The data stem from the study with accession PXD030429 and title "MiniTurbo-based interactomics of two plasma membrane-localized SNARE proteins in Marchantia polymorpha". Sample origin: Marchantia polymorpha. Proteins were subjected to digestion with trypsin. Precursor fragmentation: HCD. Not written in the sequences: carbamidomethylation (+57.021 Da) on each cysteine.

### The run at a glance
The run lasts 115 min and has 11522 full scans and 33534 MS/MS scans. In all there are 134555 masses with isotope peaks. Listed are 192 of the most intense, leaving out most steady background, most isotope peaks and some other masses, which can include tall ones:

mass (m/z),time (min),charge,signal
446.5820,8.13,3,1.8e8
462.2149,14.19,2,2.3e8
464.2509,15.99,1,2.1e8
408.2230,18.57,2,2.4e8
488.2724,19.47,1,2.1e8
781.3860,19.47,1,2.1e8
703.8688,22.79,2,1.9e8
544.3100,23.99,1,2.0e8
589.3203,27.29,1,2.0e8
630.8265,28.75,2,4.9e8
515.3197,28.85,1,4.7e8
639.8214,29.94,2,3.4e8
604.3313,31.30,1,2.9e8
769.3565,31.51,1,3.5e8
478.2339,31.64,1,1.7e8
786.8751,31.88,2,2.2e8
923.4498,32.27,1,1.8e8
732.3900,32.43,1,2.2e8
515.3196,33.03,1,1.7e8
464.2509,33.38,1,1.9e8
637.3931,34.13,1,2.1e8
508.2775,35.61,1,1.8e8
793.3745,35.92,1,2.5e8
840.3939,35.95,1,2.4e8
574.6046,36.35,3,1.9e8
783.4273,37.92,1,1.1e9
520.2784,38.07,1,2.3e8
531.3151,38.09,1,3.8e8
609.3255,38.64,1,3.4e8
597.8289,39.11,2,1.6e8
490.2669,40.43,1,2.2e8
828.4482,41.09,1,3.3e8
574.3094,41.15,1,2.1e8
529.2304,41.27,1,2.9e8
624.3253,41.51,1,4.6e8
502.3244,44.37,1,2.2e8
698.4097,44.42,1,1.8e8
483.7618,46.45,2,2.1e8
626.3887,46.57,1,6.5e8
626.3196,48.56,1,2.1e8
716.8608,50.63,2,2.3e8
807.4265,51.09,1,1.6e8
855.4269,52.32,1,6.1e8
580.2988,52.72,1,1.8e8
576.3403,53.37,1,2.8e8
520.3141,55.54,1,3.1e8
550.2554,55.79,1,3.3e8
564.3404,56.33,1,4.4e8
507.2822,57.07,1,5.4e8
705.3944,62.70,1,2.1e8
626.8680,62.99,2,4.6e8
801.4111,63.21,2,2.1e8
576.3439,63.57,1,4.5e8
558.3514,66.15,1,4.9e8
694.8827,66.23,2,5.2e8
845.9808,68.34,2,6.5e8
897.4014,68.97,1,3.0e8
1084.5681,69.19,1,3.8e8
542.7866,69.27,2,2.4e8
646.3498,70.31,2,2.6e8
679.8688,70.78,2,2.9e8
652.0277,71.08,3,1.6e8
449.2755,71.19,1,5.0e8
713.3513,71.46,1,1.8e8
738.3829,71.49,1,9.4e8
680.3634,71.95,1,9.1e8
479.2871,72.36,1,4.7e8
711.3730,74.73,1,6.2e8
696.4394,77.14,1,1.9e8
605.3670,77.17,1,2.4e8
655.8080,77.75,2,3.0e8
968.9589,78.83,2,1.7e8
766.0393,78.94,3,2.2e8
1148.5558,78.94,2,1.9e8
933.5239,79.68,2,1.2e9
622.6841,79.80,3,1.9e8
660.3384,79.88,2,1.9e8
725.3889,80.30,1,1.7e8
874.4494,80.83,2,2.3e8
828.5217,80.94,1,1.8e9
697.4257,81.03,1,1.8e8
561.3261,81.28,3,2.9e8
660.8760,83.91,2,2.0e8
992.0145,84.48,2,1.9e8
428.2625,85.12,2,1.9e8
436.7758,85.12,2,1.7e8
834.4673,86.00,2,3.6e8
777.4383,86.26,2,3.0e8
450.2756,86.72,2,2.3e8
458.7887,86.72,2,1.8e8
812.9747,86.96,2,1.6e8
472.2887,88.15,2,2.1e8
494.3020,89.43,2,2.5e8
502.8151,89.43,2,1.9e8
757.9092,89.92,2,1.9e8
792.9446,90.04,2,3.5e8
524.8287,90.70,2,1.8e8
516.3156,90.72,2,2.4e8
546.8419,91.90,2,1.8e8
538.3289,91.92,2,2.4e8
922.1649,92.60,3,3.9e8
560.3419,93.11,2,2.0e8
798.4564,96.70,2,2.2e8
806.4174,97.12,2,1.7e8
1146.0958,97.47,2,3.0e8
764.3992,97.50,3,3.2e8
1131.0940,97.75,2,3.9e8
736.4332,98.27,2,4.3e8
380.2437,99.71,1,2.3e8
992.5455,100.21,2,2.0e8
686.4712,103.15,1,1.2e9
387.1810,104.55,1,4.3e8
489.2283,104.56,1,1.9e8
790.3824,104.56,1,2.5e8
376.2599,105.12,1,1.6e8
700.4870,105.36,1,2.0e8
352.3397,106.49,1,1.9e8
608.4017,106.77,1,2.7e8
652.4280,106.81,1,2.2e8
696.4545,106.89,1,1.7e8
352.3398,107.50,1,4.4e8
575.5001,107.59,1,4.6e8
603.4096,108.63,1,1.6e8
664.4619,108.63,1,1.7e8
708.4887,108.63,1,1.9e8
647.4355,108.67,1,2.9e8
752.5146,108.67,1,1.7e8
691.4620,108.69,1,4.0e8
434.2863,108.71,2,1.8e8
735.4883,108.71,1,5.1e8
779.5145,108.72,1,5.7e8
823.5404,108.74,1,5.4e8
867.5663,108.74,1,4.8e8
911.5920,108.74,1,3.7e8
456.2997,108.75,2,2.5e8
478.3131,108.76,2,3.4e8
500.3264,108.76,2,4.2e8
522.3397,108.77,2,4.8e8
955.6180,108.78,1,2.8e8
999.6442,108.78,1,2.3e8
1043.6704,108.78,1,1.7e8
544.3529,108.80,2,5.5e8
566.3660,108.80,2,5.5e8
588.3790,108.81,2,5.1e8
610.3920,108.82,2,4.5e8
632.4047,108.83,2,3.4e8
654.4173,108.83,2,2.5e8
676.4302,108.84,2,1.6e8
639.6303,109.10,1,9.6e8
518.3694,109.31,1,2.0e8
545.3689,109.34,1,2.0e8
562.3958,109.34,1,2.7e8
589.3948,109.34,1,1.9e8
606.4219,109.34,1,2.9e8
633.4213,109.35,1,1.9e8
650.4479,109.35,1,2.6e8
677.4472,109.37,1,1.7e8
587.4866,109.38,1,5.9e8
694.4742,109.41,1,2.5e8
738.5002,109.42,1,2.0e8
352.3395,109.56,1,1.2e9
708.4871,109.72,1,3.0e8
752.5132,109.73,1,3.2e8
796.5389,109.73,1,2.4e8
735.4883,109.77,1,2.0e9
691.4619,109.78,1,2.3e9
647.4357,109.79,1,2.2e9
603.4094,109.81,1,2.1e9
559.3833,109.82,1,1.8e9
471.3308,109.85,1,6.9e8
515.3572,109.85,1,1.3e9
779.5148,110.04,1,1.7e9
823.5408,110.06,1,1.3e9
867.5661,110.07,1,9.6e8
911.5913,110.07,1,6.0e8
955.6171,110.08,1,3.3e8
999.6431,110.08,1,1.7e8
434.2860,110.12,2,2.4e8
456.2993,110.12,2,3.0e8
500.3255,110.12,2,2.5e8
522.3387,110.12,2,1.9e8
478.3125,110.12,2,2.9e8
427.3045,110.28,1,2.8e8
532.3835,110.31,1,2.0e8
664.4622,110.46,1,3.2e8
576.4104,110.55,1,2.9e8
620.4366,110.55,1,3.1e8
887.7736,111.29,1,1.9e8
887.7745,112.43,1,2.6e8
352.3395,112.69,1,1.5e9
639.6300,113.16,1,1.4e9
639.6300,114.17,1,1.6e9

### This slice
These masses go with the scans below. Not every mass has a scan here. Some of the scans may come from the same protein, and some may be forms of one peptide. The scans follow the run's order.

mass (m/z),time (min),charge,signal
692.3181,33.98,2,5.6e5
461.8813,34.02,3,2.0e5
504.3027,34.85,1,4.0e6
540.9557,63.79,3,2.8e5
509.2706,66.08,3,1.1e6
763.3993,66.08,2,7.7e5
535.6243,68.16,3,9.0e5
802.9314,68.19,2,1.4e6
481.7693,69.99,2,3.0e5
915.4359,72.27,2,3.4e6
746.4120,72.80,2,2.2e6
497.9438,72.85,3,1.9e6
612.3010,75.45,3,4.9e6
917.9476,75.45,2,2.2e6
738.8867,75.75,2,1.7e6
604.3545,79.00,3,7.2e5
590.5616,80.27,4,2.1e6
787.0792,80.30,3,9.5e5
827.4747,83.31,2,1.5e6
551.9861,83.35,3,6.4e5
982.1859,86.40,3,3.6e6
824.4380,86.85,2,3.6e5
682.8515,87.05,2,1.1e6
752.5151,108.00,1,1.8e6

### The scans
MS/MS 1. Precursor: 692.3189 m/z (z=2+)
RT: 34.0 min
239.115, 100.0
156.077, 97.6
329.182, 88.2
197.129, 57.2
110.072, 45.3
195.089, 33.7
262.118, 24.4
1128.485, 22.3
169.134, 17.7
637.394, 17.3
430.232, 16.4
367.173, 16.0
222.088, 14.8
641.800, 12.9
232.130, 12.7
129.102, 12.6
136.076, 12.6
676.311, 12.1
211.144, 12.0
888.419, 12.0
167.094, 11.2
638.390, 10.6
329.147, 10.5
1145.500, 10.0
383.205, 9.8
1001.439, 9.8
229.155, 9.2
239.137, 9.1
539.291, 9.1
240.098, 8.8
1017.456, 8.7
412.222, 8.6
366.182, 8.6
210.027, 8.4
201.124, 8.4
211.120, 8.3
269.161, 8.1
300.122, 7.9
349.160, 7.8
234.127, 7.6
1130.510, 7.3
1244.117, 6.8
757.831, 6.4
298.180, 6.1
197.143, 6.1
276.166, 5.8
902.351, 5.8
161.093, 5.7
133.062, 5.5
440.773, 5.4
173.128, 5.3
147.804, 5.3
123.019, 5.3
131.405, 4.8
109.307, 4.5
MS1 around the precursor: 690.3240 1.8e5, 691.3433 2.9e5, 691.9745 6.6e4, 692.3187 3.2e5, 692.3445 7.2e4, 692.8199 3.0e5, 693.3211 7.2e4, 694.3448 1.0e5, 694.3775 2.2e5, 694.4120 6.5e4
Annotated peaks: {"156.077": "y1", "269.161": "y2", "383.205": "y3", "539.291": "y5", "888.419": "y8", "1017.456": "y9", "1145.500": "y10", "641.800": "y11(2+)", "239.115": "b2", "367.173": "b3", "902.351": "b8", "1001.439": "b9", "366.182": "y3-17", "1128.485": "y10-17", "349.160": "b3-18", "211.120": "a2", "110.072": "imm H", "136.076": "imm Y"}
Leading candidate: THQEGYEGVNLH - 99%
Protein: glutamine--fructose-6-phosphate transaminase (isomerizing) (MARPO_0131s0027, A0A2R6W861)

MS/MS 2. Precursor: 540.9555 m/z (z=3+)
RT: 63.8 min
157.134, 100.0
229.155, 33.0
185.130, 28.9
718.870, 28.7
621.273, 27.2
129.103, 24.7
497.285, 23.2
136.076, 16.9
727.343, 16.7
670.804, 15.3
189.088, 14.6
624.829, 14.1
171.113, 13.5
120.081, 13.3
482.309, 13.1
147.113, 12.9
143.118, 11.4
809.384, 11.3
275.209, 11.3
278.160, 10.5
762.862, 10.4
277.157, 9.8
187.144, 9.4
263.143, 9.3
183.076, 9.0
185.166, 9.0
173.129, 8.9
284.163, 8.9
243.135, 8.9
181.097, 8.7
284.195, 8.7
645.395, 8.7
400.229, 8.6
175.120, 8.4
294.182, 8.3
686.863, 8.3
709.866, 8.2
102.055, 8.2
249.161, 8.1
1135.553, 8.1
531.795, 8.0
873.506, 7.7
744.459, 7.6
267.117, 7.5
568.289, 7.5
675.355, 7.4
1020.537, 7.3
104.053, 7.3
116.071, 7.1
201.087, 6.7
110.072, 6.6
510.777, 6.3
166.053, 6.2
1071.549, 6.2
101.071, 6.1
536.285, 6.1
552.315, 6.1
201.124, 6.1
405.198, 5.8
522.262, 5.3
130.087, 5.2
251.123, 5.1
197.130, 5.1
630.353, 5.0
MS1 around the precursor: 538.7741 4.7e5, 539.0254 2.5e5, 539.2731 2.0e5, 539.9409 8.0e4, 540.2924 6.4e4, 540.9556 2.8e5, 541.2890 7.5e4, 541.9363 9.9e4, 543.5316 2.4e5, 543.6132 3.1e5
Annotated peaks: {"147.113": "y1", "275.209": "y2", "645.395": "y5", "744.459": "y6", "873.506": "y7", "1020.537": "y8", "510.777": "y8(2+)", "568.289": "y9(2+)", "624.829": "y10(2+)", "675.355": "y11(2+)", "718.870": "y12(2+)", "185.130": "b2", "129.103": "y1-18", "130.087": "y1-17", "709.866": "y12-18(2+)", "157.134": "a2", "101.071": "imm Q", "102.055": "imm E", "104.053": "imm M"}
Leading candidate: ALSTLDM[+15.9949]EVEQIKK - 99%
Protein: glutamine--fructose-6-phosphate transaminase (isomerizing) (MARPO_0131s0027, A0A2R6W861)

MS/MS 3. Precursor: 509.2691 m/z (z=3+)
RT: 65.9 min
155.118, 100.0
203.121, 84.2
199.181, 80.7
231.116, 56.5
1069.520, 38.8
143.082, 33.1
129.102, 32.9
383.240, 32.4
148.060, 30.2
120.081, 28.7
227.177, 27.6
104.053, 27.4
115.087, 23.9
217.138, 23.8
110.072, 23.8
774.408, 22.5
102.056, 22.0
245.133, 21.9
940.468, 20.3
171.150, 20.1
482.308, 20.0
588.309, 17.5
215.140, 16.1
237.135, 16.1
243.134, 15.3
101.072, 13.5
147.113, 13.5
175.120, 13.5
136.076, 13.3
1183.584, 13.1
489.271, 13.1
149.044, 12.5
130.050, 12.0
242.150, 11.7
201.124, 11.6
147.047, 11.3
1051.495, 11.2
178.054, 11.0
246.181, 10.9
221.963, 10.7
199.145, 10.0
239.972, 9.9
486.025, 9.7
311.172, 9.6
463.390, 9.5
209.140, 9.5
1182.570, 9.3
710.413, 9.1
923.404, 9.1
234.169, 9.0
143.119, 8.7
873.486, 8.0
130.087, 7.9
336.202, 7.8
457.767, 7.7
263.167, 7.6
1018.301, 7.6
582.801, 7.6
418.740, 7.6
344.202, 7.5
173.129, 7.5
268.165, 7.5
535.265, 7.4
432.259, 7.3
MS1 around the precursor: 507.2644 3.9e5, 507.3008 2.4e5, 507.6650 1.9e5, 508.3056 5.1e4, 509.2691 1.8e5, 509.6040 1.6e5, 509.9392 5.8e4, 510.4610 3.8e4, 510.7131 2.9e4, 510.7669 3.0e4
Annotated peaks: {"147.113": "y1", "246.181": "y2", "383.240": "y3", "482.308": "y4", "710.413": "y6", "940.468": "y8", "1069.520": "y9", "535.265": "y9(2+)", "231.116": "b2", "344.202": "b3", "129.102": "y1-18", "130.087": "y1-17", "1051.495": "y9-18", "582.801": "y10-18(2+)", "203.121": "a2", "336.202": "internal-VVH", "102.056": "imm E", "104.053": "imm M", "110.072": "imm H"}
Leading candidate: VMIIEDDEVVHVK - 99%
Protein: glutamine--fructose-6-phosphate transaminase (isomerizing) (MARPO_0131s0027, A0A2R6W861)

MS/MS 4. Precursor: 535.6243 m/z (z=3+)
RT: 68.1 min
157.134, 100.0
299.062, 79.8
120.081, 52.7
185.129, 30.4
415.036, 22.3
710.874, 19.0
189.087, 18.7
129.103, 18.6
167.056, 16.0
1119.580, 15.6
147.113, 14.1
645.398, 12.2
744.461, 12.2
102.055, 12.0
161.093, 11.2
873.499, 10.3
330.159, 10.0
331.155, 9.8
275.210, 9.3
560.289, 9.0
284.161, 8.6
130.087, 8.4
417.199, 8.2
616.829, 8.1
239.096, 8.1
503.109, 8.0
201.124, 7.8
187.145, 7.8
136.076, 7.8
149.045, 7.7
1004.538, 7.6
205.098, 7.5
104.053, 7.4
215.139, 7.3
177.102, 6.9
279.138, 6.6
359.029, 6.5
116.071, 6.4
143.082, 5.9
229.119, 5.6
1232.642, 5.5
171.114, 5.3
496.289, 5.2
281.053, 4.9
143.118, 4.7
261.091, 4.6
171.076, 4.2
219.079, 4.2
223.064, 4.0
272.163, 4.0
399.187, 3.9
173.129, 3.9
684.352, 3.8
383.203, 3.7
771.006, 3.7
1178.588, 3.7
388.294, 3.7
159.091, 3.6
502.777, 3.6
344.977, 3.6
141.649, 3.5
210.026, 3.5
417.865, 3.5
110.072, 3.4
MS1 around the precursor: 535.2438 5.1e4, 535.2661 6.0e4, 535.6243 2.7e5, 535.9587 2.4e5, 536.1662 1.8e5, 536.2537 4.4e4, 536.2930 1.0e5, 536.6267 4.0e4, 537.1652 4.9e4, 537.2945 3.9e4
Relative to scan 2, the neutral mass is about 15.99 Da lighter. Shared peaks include scan 2's b2, y1, y2, y5, y6 and y7. Shifted by that mass, divided by the ion's charge: scan 2's y8 to 1004.538, y8(2+) to 502.777, y9(2+) to 560.289, y10(2+) to 616.829, y12(2+) to 710.874.
Annotated peaks: {"147.113": "y1", "275.210": "y2", "388.294": "y3", "645.398": "y5", "744.461": "y6", "873.499": "y7", "1004.538": "y8", "502.777": "y8(2+)", "1119.580": "y9", "560.289": "y9(2+)", "1232.642": "y10", "616.829": "y10(2+)", "710.874": "y12(2+)", "185.129": "b2", "272.163": "b3", "129.103": "y1-18", "130.087": "y1-17", "157.134": "a2", "417.199": "internal-STLD", "102.055": "imm E", "104.053": "imm M"}
Leading candidate: ALSTLDMEVEQIKK - 99%
Protein: glutamine--fructose-6-phosphate transaminase (isomerizing) (MARPO_0131s0027, A0A2R6W861)

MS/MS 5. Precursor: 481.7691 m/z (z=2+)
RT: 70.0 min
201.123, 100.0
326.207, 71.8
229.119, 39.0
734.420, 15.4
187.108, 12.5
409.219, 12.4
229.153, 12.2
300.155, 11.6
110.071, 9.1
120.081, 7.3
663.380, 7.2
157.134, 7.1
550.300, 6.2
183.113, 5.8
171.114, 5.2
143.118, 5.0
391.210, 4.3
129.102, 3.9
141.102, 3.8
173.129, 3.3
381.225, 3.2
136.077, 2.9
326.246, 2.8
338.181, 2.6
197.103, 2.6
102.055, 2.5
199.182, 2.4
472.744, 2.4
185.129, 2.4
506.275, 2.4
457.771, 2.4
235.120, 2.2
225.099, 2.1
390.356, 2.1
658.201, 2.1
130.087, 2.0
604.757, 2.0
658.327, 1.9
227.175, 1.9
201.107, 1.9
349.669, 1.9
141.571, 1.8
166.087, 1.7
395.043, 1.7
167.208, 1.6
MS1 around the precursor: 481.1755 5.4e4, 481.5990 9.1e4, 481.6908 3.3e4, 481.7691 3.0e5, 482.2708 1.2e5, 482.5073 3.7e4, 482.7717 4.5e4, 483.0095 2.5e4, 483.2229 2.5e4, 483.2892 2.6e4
Annotated peaks: {"229.153": "y2", "326.207": "y3", "550.300": "y5", "663.380": "y6", "734.420": "y7", "229.119": "b2", "300.155": "b3", "201.123": "a2", "157.134": "internal-LA-28", "185.129": "internal-LA", "197.103": "internal-SH-28", "225.099": "internal-SH", "235.120": "internal-HP", "338.181": "internal-ISH", "409.219": "internal-AISH", "110.071": "imm H"}
Leading candidate: DLAISHPPL - 95%
Protein: glutamine--fructose-6-phosphate transaminase (isomerizing) (MARPO_0131s0027, A0A2R6W861)

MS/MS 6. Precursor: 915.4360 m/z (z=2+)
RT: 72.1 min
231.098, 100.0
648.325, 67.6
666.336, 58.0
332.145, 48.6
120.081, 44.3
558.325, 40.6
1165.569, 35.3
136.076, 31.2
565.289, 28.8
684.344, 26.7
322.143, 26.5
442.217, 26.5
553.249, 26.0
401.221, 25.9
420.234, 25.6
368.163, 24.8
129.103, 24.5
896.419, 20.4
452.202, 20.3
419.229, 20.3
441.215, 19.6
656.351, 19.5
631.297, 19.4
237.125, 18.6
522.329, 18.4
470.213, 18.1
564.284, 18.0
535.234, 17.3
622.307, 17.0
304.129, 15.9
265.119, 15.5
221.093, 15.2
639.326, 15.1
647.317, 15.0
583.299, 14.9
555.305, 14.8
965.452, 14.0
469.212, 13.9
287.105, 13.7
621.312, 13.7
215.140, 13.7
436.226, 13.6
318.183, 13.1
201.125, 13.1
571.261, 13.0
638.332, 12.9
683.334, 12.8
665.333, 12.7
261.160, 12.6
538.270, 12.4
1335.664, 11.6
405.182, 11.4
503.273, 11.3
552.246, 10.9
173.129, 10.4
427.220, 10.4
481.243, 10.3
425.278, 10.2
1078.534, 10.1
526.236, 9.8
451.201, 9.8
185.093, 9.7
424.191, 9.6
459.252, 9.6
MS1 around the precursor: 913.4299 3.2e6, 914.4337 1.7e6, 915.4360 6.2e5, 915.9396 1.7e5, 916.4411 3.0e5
Annotated peaks: {"558.325": "y6", "965.452": "y9", "1078.534": "y10", "1165.569": "y11", "583.299": "y11(2+)", "1335.664": "y13", "221.093": "b2", "129.103": "y1-18", "201.125": "y2-17", "136.076": "imm Y"}
Leading candidate: GYDSAGISIDYEPSVGAK isolated at M+1 - 80%; else something else - 20%
Protein: glutamine--fructose-6-phosphate transaminase (isomerizing) (MARPO_0131s0027, A0A2R6W861), if the peptide is right

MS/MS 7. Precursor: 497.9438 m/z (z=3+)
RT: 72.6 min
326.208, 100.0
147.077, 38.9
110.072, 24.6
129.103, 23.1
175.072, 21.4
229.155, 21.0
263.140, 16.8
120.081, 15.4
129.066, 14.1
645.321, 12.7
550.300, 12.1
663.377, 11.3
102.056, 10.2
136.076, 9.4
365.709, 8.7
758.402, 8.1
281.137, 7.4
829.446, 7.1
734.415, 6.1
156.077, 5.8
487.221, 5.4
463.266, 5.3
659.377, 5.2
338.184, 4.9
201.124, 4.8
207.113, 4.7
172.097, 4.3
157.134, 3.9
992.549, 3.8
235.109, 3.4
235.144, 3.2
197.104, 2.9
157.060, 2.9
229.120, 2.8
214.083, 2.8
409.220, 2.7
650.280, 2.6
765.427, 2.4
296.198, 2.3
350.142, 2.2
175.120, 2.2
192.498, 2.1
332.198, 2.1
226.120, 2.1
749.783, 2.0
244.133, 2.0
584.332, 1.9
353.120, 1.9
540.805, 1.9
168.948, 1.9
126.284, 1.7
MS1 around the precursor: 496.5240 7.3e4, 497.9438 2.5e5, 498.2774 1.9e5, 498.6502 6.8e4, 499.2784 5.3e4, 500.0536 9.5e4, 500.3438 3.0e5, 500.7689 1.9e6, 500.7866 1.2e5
Relative to scan 5, this peptide measures about 529.29 Da heavier. Shared peaks include scan 5's y2, y3, y5, y6 and y7. Moved by the same mass: scan 5's b2 to 758.402 (b8 here), b3 to 829.446 (b9 here).
Annotated peaks: {"229.155": "y2", "326.208": "y3", "463.266": "y4", "550.300": "y5", "663.377": "y6", "332.198": "y6(2+)", "734.415": "y7", "659.377": "y13(2+)", "175.072": "b2", "645.321": "b7", "758.402": "b8", "829.446": "b9", "157.060": "b2-18", "214.083": "b3-18", "147.077": "a2", "201.124": "internal-IS", "229.120": "internal-DL", "338.184": "internal-ISH", "409.220": "internal-AISH", "110.072": "imm H"}
Leading candidate: SSGGLKDLAISHPPL - 99%
Protein: glutamine--fructose-6-phosphate transaminase (isomerizing) (MARPO_0131s0027, A0A2R6W861)

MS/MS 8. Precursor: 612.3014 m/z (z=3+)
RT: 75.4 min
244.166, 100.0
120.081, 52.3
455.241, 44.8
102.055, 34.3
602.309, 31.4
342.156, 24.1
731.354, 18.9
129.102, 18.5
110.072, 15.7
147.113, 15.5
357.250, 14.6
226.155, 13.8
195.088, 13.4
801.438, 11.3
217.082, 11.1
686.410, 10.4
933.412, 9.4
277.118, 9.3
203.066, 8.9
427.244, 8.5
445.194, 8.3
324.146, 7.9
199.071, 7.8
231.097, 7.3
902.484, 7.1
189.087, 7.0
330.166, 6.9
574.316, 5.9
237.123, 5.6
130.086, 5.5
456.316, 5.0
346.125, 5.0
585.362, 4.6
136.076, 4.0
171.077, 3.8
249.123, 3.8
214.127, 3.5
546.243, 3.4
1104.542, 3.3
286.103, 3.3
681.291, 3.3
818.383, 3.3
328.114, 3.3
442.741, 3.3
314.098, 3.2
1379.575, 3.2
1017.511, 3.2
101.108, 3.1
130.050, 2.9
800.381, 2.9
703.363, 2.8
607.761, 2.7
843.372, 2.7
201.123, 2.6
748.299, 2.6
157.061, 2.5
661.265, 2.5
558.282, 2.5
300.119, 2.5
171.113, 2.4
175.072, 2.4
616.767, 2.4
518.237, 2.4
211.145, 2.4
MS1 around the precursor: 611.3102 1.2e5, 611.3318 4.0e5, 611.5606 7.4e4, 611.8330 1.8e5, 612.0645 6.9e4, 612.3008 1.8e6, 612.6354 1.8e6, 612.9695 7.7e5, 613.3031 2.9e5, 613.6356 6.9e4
Annotated peaks: {"147.113": "y1", "244.166": "y2", "357.250": "y3", "456.316": "y4", "585.362": "y5", "686.410": "y6", "801.438": "y7", "902.484": "y8", "1017.511": "y9", "1104.542": "y10", "195.088": "b2", "342.156": "b3", "455.241": "b4", "602.309": "b5", "731.354": "b6", "818.383": "b7", "933.412": "b8", "1379.575": "b12", "129.102": "y1-18", "130.086": "y1-17", "226.155": "y2-18", "442.741": "y8-18(2+)", "324.146": "b3-18", "800.381": "b7-18", "616.767": "b11-18(2+)", "681.291": "b12-18(2+)", "427.244": "a4", "574.316": "a5", "175.072": "internal-SD-28", "189.087": "internal-ES-28", "199.071": "internal-ES-18", "203.066": "internal-SD", "211.145": "internal-IP", "217.082": "internal-ES", "231.097": "internal-TE", "249.123": "internal-FE-28", "277.118": "internal-FE", "328.114": "internal-DTE-18", "330.166": "internal-TEV", "346.125": "internal-DTE", "445.194": "internal-DTEV", "101.108": "imm K", "102.055": "imm E", "110.072": "imm H", "120.081": "imm F"}
Leading candidate: HGFIFESDTDTEVIPK - 99%
Protein: glutamine--fructose-6-phosphate transaminase (isomerizing) (MARPO_0131s0027, A0A2R6W861)

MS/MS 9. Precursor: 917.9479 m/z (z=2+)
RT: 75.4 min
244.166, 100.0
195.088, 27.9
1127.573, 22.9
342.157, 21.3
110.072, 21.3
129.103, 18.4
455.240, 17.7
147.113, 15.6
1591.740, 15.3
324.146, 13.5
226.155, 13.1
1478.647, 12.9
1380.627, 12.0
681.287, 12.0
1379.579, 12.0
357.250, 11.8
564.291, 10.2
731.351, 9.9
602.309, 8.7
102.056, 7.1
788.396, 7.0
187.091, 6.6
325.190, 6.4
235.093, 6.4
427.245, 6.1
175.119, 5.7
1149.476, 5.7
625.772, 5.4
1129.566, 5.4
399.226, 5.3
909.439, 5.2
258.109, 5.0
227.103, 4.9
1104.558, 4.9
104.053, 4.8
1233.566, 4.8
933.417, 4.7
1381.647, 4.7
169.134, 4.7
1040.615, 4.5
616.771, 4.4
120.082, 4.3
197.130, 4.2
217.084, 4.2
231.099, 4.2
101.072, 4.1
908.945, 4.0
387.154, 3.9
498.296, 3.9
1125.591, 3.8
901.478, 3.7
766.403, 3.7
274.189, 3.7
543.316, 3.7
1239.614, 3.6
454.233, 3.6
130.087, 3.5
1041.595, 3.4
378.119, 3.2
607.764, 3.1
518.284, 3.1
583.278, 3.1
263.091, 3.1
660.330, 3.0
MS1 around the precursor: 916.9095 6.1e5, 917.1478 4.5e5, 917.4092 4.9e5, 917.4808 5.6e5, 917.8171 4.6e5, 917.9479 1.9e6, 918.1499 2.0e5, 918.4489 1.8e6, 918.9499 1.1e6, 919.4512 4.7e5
Same neutral mass as scan 8, in a different charge state and at about the same time. Shared peaks include that scan's b4, b5, b6, b8, b12, y1, y2 and y3.
Annotated peaks: {"147.113": "y1", "244.166": "y2", "357.250": "y3", "195.088": "b2", "342.157": "b3", "455.240": "b4", "602.309": "b5", "731.351": "b6", "933.417": "b8", "1149.476": "b10", "625.772": "b11(2+)", "1379.579": "b12", "1478.647": "b13", "1591.740": "b14", "129.103": "y1-18", "130.087": "y1-17", "226.155": "y2-18", "324.146": "b3-18", "616.771": "b11-18(2+)", "681.287": "b12-18(2+)", "427.245": "a4", "908.945": "prec-18(2+)", "909.439": "prec-17(2+)", "217.084": "internal-ES", "231.099": "internal-TE", "102.056": "imm E", "110.072": "imm H", "120.082": "imm F"}
Leading candidate: HGFIFESDTDTEVIPK - 99%
Protein: glutamine--fructose-6-phosphate transaminase (isomerizing) (MARPO_0131s0027, A0A2R6W861)

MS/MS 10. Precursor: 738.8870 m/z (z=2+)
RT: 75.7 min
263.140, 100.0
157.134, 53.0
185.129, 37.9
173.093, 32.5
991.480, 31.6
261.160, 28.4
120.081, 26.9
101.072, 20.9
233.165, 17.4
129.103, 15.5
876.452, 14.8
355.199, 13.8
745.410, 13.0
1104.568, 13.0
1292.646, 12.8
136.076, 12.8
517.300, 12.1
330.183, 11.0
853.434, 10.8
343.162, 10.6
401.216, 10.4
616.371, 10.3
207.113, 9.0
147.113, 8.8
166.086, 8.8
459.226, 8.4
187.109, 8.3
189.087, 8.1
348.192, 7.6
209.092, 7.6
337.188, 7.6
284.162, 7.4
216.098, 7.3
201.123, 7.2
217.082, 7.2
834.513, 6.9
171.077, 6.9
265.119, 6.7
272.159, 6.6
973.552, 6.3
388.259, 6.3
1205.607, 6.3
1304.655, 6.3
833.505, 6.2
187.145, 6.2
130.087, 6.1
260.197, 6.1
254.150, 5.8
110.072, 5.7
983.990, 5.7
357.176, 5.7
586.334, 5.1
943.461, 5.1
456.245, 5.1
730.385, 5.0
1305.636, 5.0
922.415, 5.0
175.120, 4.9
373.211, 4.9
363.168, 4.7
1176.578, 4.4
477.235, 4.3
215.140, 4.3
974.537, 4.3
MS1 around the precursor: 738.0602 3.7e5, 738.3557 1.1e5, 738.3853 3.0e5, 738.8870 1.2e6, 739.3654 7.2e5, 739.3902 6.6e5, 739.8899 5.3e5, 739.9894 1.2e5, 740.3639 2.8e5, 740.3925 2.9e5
Against scan 4, this peptide measures about 128.09 Da lighter. Shared peaks include scan 4's b2, b3 and y1. Shifted by that mass: that scan's y3 to 260.197 (y2 here), y5 to 517.300 (y4 here), y6 to 616.371 (y5 here), y7 to 745.410 (y6 here), y8 to 876.452 (y7 here).
Annotated peaks: {"147.113": "y1", "260.197": "y2", "388.259": "y3", "517.300": "y4", "616.371": "y5", "745.410": "y6", "876.452": "y7", "991.480": "y8", "1104.568": "y9", "1205.607": "y10", "1292.646": "y11", "185.129": "b2", "272.159": "b3", "373.211": "b4", "129.103": "y1-18", "130.087": "y1-17", "254.150": "b3-18", "355.199": "b4-18", "157.134": "a2", "357.176": "internal-VEQ", "101.072": "imm Q"}
Leading candidate: ALSTLDMEVEQIK - 99%
Protein: glutamine--fructose-6-phosphate transaminase (isomerizing) (MARPO_0131s0027, A0A2R6W861)

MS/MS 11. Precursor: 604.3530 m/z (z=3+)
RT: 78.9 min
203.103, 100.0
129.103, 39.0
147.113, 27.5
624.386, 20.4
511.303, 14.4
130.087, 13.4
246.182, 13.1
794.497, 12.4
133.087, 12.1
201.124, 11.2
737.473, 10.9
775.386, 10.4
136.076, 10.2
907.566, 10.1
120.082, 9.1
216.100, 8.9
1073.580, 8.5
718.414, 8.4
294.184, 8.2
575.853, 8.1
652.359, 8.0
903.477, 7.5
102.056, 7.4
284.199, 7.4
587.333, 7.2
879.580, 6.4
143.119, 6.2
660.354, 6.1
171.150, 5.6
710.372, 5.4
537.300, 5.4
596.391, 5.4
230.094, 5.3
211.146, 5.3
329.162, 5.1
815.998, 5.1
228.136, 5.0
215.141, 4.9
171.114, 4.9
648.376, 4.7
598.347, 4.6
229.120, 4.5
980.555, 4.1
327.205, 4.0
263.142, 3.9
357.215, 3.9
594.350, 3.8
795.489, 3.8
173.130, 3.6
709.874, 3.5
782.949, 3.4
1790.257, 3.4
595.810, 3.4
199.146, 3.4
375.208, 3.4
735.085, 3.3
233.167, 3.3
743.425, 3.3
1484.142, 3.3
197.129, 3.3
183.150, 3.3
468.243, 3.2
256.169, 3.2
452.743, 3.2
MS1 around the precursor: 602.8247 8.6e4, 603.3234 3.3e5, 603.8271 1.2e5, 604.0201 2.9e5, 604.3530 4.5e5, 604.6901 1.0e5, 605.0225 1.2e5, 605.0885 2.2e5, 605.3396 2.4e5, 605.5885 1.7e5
Annotated peaks: {"147.113": "y1", "246.182": "y2", "660.354": "y6", "775.386": "y7", "903.477": "y8", "1073.580": "y10", "537.300": "y10(2+)", "511.303": "b5", "624.386": "b6", "737.473": "b7", "794.497": "b8", "907.566": "b9", "575.853": "b11(2+)", "718.414": "b14(2+)", "782.949": "b15(2+)", "129.103": "y1-18", "130.087": "y1-17", "357.215": "y3-18", "596.391": "a6", "879.580": "a9", "598.347": "prec-17(3+)", "284.199": "internal-LIG", "102.056": "imm E"}
Leading candidate: RGSPLLIGIKDLGDEVK isolated at M+1 - 99%
Protein: glutamine--fructose-6-phosphate transaminase (isomerizing) (MARPO_0131s0027, A0A2R6W861)

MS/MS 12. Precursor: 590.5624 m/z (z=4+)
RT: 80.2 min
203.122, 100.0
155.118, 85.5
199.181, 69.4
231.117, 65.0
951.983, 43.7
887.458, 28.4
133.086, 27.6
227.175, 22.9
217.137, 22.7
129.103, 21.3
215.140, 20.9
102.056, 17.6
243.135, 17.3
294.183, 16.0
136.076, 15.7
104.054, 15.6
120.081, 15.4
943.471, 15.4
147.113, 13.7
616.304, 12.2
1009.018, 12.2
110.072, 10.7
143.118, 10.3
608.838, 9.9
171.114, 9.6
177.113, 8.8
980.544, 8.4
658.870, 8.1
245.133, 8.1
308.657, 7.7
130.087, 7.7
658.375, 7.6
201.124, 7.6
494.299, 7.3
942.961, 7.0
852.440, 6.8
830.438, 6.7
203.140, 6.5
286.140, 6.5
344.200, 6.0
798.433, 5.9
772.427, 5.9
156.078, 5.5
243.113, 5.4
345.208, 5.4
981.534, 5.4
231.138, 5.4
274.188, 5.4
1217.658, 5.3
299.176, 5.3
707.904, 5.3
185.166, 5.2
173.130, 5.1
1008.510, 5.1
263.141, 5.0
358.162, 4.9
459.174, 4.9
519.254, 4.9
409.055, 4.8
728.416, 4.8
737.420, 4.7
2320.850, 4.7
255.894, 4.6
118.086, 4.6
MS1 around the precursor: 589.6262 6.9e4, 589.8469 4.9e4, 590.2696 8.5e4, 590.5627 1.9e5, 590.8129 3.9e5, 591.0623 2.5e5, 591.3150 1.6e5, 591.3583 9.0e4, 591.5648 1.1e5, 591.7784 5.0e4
Compared with scan 3, this peptide measures about 833.44 Da heavier. Recurring here: scan 3's b2, b3 and y1. Shifted by that mass, divided by the ion's charge: that scan's y9(2+) to 951.983 (y17(2+) here).
Annotated peaks: {"147.113": "y1", "294.183": "y2", "494.299": "y4", "737.420": "y7", "852.440": "y8", "980.544": "y9", "608.838": "y11(2+)", "658.375": "y12(2+)", "707.904": "y13(2+)", "772.427": "y14(2+)", "887.458": "y16(2+)", "951.983": "y17(2+)", "1008.510": "y18(2+)", "231.117": "b2", "344.200": "b3", "129.103": "y1-18", "130.087": "y1-17", "942.961": "y17-18(2+)", "943.471": "y17-17(2+)", "203.122": "a2", "173.130": "internal-SI-28", "199.181": "internal-II-28", "201.124": "internal-SI", "215.140": "internal-IE-28", "217.137": "internal-MI-28", "227.175": "internal-II", "243.135": "internal-IE", "245.133": "internal-MI", "358.162": "internal-IED", "459.174": "internal-DDEV", "102.056": "imm E", "104.054": "imm M", "110.072": "imm H", "120.081": "imm F", "1009.018": "y18(2+) M+1"}
Leading candidate: VMIIEDDEVVHVKDGSVSIFK - 99%
Protein: glutamine--fructose-6-phosphate transaminase (isomerizing) (MARPO_0131s0027, A0A2R6W861)

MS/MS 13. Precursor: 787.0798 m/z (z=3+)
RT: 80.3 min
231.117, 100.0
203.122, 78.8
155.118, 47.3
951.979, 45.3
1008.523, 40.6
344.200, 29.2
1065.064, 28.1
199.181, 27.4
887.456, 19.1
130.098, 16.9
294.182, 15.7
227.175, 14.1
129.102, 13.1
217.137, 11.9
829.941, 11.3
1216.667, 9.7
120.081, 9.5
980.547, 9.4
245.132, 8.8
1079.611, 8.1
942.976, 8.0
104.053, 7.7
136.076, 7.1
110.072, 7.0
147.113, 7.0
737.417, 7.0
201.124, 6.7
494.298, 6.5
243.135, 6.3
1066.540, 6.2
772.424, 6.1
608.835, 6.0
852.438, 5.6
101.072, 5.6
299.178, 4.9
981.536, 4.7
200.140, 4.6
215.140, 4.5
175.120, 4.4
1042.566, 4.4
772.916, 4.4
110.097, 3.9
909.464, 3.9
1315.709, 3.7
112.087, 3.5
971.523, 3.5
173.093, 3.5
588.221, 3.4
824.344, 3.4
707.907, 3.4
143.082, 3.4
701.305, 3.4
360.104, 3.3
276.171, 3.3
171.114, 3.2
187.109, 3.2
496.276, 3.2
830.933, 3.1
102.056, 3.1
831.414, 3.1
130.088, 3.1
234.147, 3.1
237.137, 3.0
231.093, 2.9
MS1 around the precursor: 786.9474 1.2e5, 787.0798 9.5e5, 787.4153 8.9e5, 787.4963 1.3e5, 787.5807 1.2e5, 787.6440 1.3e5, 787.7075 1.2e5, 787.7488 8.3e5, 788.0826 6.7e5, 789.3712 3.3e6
The same neutral mass as scan 12, in a different charge state and at about the same time. Recurring here: that scan's y8, y9, y11(2+), y13(2+), y14(2+), y16(2+), y17(2+) and y18(2+).
Annotated peaks: {"147.113": "y1", "294.182": "y2", "494.298": "y4", "737.417": "y7", "852.438": "y8", "980.547": "y9", "1079.611": "y10", "1216.667": "y11", "608.835": "y11(2+)", "707.907": "y13(2+)", "772.424": "y14(2+)", "829.941": "y15(2+)", "887.456": "y16(2+)", "951.979": "y17(2+)", "1008.523": "y18(2+)", "1065.064": "y19(2+)", "231.117": "b2", "344.200": "b3", "129.102": "y1-18", "130.088": "y1-17", "276.171": "y2-18", "942.976": "y17-18(2+)", "831.414": "b15-18(2+)", "203.122": "a2", "187.109": "internal-SV", "199.181": "internal-II-28", "201.124": "internal-SI", "215.140": "internal-IE-28", "217.137": "internal-MI-28", "227.175": "internal-II", "237.137": "internal-VH", "243.135": "internal-IE", "245.132": "internal-MI", "360.104": "internal-EDD", "102.056": "imm E", "104.053": "imm M", "110.072": "imm H", "120.081": "imm F"}
Leading candidate: VMIIEDDEVVHVKDGSVSIFK - 99%
Protein: glutamine--fructose-6-phosphate transaminase (isomerizing) (MARPO_0131s0027, A0A2R6W861)

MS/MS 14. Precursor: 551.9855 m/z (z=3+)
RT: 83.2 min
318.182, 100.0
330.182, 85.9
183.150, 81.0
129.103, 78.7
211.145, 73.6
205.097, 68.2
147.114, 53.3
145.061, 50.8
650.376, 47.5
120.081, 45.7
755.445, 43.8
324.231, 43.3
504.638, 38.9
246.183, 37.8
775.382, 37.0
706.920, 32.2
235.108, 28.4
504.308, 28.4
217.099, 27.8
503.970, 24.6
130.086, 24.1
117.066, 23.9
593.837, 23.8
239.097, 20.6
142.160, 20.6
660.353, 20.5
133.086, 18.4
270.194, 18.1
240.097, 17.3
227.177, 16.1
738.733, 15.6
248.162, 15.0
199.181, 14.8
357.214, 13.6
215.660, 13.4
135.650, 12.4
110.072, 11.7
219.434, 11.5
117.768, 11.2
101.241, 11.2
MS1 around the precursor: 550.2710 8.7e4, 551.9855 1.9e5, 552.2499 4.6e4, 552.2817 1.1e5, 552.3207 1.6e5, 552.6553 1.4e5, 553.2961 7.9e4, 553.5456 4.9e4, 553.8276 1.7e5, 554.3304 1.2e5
Annotated peaks: {"147.114": "y1", "246.183": "y2", "660.353": "y6", "775.382": "y7", "593.837": "y11(2+)", "650.376": "y12(2+)", "706.920": "y13(2+)", "755.445": "y14(2+)", "503.970": "y14(3+)", "145.061": "b2", "129.103": "y1-18", "130.086": "y1-17", "357.214": "y3-18", "117.066": "a2", "504.308": "y14(3+) M+1"}
Leading candidate: GSPLLIGIKDLGDEVK - 99%
Protein: glutamine--fructose-6-phosphate transaminase (isomerizing) (MARPO_0131s0027, A0A2R6W861)

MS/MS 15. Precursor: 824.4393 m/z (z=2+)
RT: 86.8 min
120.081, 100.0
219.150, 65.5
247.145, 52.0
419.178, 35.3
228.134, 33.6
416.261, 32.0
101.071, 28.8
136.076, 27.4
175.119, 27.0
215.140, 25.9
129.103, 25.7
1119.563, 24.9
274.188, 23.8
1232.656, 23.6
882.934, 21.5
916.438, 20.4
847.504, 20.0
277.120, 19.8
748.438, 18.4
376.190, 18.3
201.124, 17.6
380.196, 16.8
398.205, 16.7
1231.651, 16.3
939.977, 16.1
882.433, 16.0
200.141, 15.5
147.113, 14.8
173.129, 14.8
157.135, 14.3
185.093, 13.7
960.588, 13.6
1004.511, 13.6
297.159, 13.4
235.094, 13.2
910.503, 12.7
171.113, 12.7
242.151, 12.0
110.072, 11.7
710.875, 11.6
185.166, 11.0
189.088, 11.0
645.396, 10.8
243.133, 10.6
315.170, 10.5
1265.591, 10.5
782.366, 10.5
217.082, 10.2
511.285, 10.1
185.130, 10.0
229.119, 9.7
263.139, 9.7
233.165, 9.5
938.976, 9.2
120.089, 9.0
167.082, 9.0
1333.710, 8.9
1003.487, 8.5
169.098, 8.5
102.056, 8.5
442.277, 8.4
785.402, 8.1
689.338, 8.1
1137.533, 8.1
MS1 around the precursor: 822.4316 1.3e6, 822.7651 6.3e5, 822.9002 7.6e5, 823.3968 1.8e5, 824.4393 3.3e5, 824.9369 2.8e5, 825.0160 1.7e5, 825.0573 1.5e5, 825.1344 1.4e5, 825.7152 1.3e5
Annotated peaks: {"147.113": "y1", "645.396": "y5", "1119.563": "y9", "1232.656": "y10", "1333.710": "y11", "710.875": "y12(2+)", "228.134": "b2", "315.170": "b3", "1003.487": "b9", "129.103": "y1-18", "297.159": "b3-18", "398.205": "b4-18", "511.285": "b5-18", "200.141": "a2", "101.071": "imm Q", "102.056": "imm E"}
Leading candidate: [+43.0058]-ALSTLDMEVEQIKK - 35%; else something else - 65%
Protein: glutamine--fructose-6-phosphate transaminase (isomerizing) (MARPO_0131s0027, A0A2R6W861), if the peptide is right

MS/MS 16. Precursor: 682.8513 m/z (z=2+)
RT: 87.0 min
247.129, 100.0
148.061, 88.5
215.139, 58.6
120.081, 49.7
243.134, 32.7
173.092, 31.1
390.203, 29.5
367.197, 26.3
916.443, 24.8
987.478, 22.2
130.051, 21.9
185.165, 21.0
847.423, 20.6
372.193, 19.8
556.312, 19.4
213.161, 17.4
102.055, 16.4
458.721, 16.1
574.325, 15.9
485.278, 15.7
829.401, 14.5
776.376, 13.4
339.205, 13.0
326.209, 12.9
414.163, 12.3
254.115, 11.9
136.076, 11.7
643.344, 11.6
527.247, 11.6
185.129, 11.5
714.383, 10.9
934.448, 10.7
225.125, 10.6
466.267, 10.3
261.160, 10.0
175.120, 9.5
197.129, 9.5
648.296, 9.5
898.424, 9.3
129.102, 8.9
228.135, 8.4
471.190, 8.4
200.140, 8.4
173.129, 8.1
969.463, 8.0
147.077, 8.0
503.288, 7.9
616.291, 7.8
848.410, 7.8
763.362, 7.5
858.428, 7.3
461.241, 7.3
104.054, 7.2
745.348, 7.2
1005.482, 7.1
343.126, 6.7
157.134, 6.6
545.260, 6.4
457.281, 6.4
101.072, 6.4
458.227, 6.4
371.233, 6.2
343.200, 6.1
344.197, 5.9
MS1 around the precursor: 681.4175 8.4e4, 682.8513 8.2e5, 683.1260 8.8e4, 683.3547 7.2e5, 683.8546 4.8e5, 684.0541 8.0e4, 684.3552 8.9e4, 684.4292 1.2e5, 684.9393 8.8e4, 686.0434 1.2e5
Annotated peaks: {"148.061": "y1", "247.129": "y2", "243.134": "b2", "390.203": "b3", "503.288": "b4", "574.325": "b5", "776.376": "b7", "847.423": "b8", "934.448": "b9", "1005.482": "b10", "130.051": "y1-18", "225.125": "b2-18", "372.193": "b3-18", "485.278": "b4-18", "556.312": "b5-18", "643.344": "b6-18", "916.443": "b9-18", "987.478": "b10-18", "102.055": "a1", "215.139": "a2", "157.134": "internal-LA-28", "185.129": "internal-LA", "185.165": "internal-LV-28", "213.161": "internal-LV", "261.160": "internal-IF", "343.200": "internal-ASAL", "371.233": "internal-SALV", "120.081": "imm F"}
Leading candidate: EIFLASDASALVE - 99%
Protein: glutamine--fructose-6-phosphate transaminase (isomerizing) (MARPO_0131s0027, A0A2R6W861)

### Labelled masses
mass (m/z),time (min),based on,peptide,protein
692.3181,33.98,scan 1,THQEGYEGVNLH,glutamine--fructose-6-phosphate transaminase (isomerizing) (A0A2R6W861)
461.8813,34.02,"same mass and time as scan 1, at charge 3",THQEGYEGVNLH,glutamine--fructose-6-phosphate transaminase (isomerizing) (A0A2R6W861)
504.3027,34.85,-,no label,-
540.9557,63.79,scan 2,ALSTLDM[+15.9949]EVEQIKK,glutamine--fructose-6-phosphate transaminase (isomerizing) (A0A2R6W861)
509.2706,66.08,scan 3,VMIIEDDEVVHVK,glutamine--fructose-6-phosphate transaminase (isomerizing) (A0A2R6W861)
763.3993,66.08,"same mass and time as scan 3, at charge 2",VMIIEDDEVVHVK,glutamine--fructose-6-phosphate transaminase (isomerizing) (A0A2R6W861)
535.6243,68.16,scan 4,ALSTLDMEVEQIKK,glutamine--fructose-6-phosphate transaminase (isomerizing) (A0A2R6W861)
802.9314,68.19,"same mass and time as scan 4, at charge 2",ALSTLDMEVEQIKK,glutamine--fructose-6-phosphate transaminase (isomerizing) (A0A2R6W861)
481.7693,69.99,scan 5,DLAISHPPL,glutamine--fructose-6-phosphate transaminase (isomerizing) (A0A2R6W861)
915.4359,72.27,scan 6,GYDSAGISIDYEPSVGAK isolated at M+1 (uncertain),"glutamine--fructose-6-phosphate transaminase (isomerizing) (A0A2R6W861), if the peptide is right"
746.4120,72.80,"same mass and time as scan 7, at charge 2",SSGGLKDLAISHPPL,glutamine--fructose-6-phosphate transaminase (isomerizing) (A0A2R6W861)
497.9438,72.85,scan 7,SSGGLKDLAISHPPL,glutamine--fructose-6-phosphate transaminase (isomerizing) (A0A2R6W861)
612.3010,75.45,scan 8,HGFIFESDTDTEVIPK,glutamine--fructose-6-phosphate transaminase (isomerizing) (A0A2R6W861)
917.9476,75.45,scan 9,HGFIFESDTDTEVIPK,glutamine--fructose-6-phosphate transaminase (isomerizing) (A0A2R6W861)
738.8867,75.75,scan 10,ALSTLDMEVEQIK,glutamine--fructose-6-phosphate transaminase (isomerizing) (A0A2R6W861)
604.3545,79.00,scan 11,RGSPLLIGIKDLGDEVK isolated at M+1,glutamine--fructose-6-phosphate transaminase (isomerizing) (A0A2R6W861)
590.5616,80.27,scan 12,VMIIEDDEVVHVKDGSVSIFK,glutamine--fructose-6-phosphate transaminase (isomerizing) (A0A2R6W861)
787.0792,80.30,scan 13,VMIIEDDEVVHVKDGSVSIFK,glutamine--fructose-6-phosphate transaminase (isomerizing) (A0A2R6W861)
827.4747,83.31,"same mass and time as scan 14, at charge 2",GSPLLIGIKDLGDEVK,glutamine--fructose-6-phosphate transaminase (isomerizing) (A0A2R6W861)
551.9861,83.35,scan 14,GSPLLIGIKDLGDEVK,glutamine--fructose-6-phosphate transaminase (isomerizing) (A0A2R6W861)
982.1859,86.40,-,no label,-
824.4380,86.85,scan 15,[+43.0058]-ALSTLDMEVEQIKK (only a guess),"glutamine--fructose-6-phosphate transaminase (isomerizing) (A0A2R6W861), if the peptide is right"
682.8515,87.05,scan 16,EIFLASDASALVE,glutamine--fructose-6-phosphate transaminase (isomerizing) (A0A2R6W861)
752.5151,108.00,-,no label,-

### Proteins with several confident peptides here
- Scans 1, 2, 3, 4, 5, 7, 8, 9, 10, 11, 12, 13, 14 and 16: 11 peptides of glutamine--fructose-6-phosphate transaminase (isomerizing) (MARPO_0131s0027, A0A2R6W861). These scans cover residues 52-66, 150-165, 181-192, 224-240, 256-268, 273-293 and 312-325 of its 694 residues. Scans 6 and 15 may belong here too.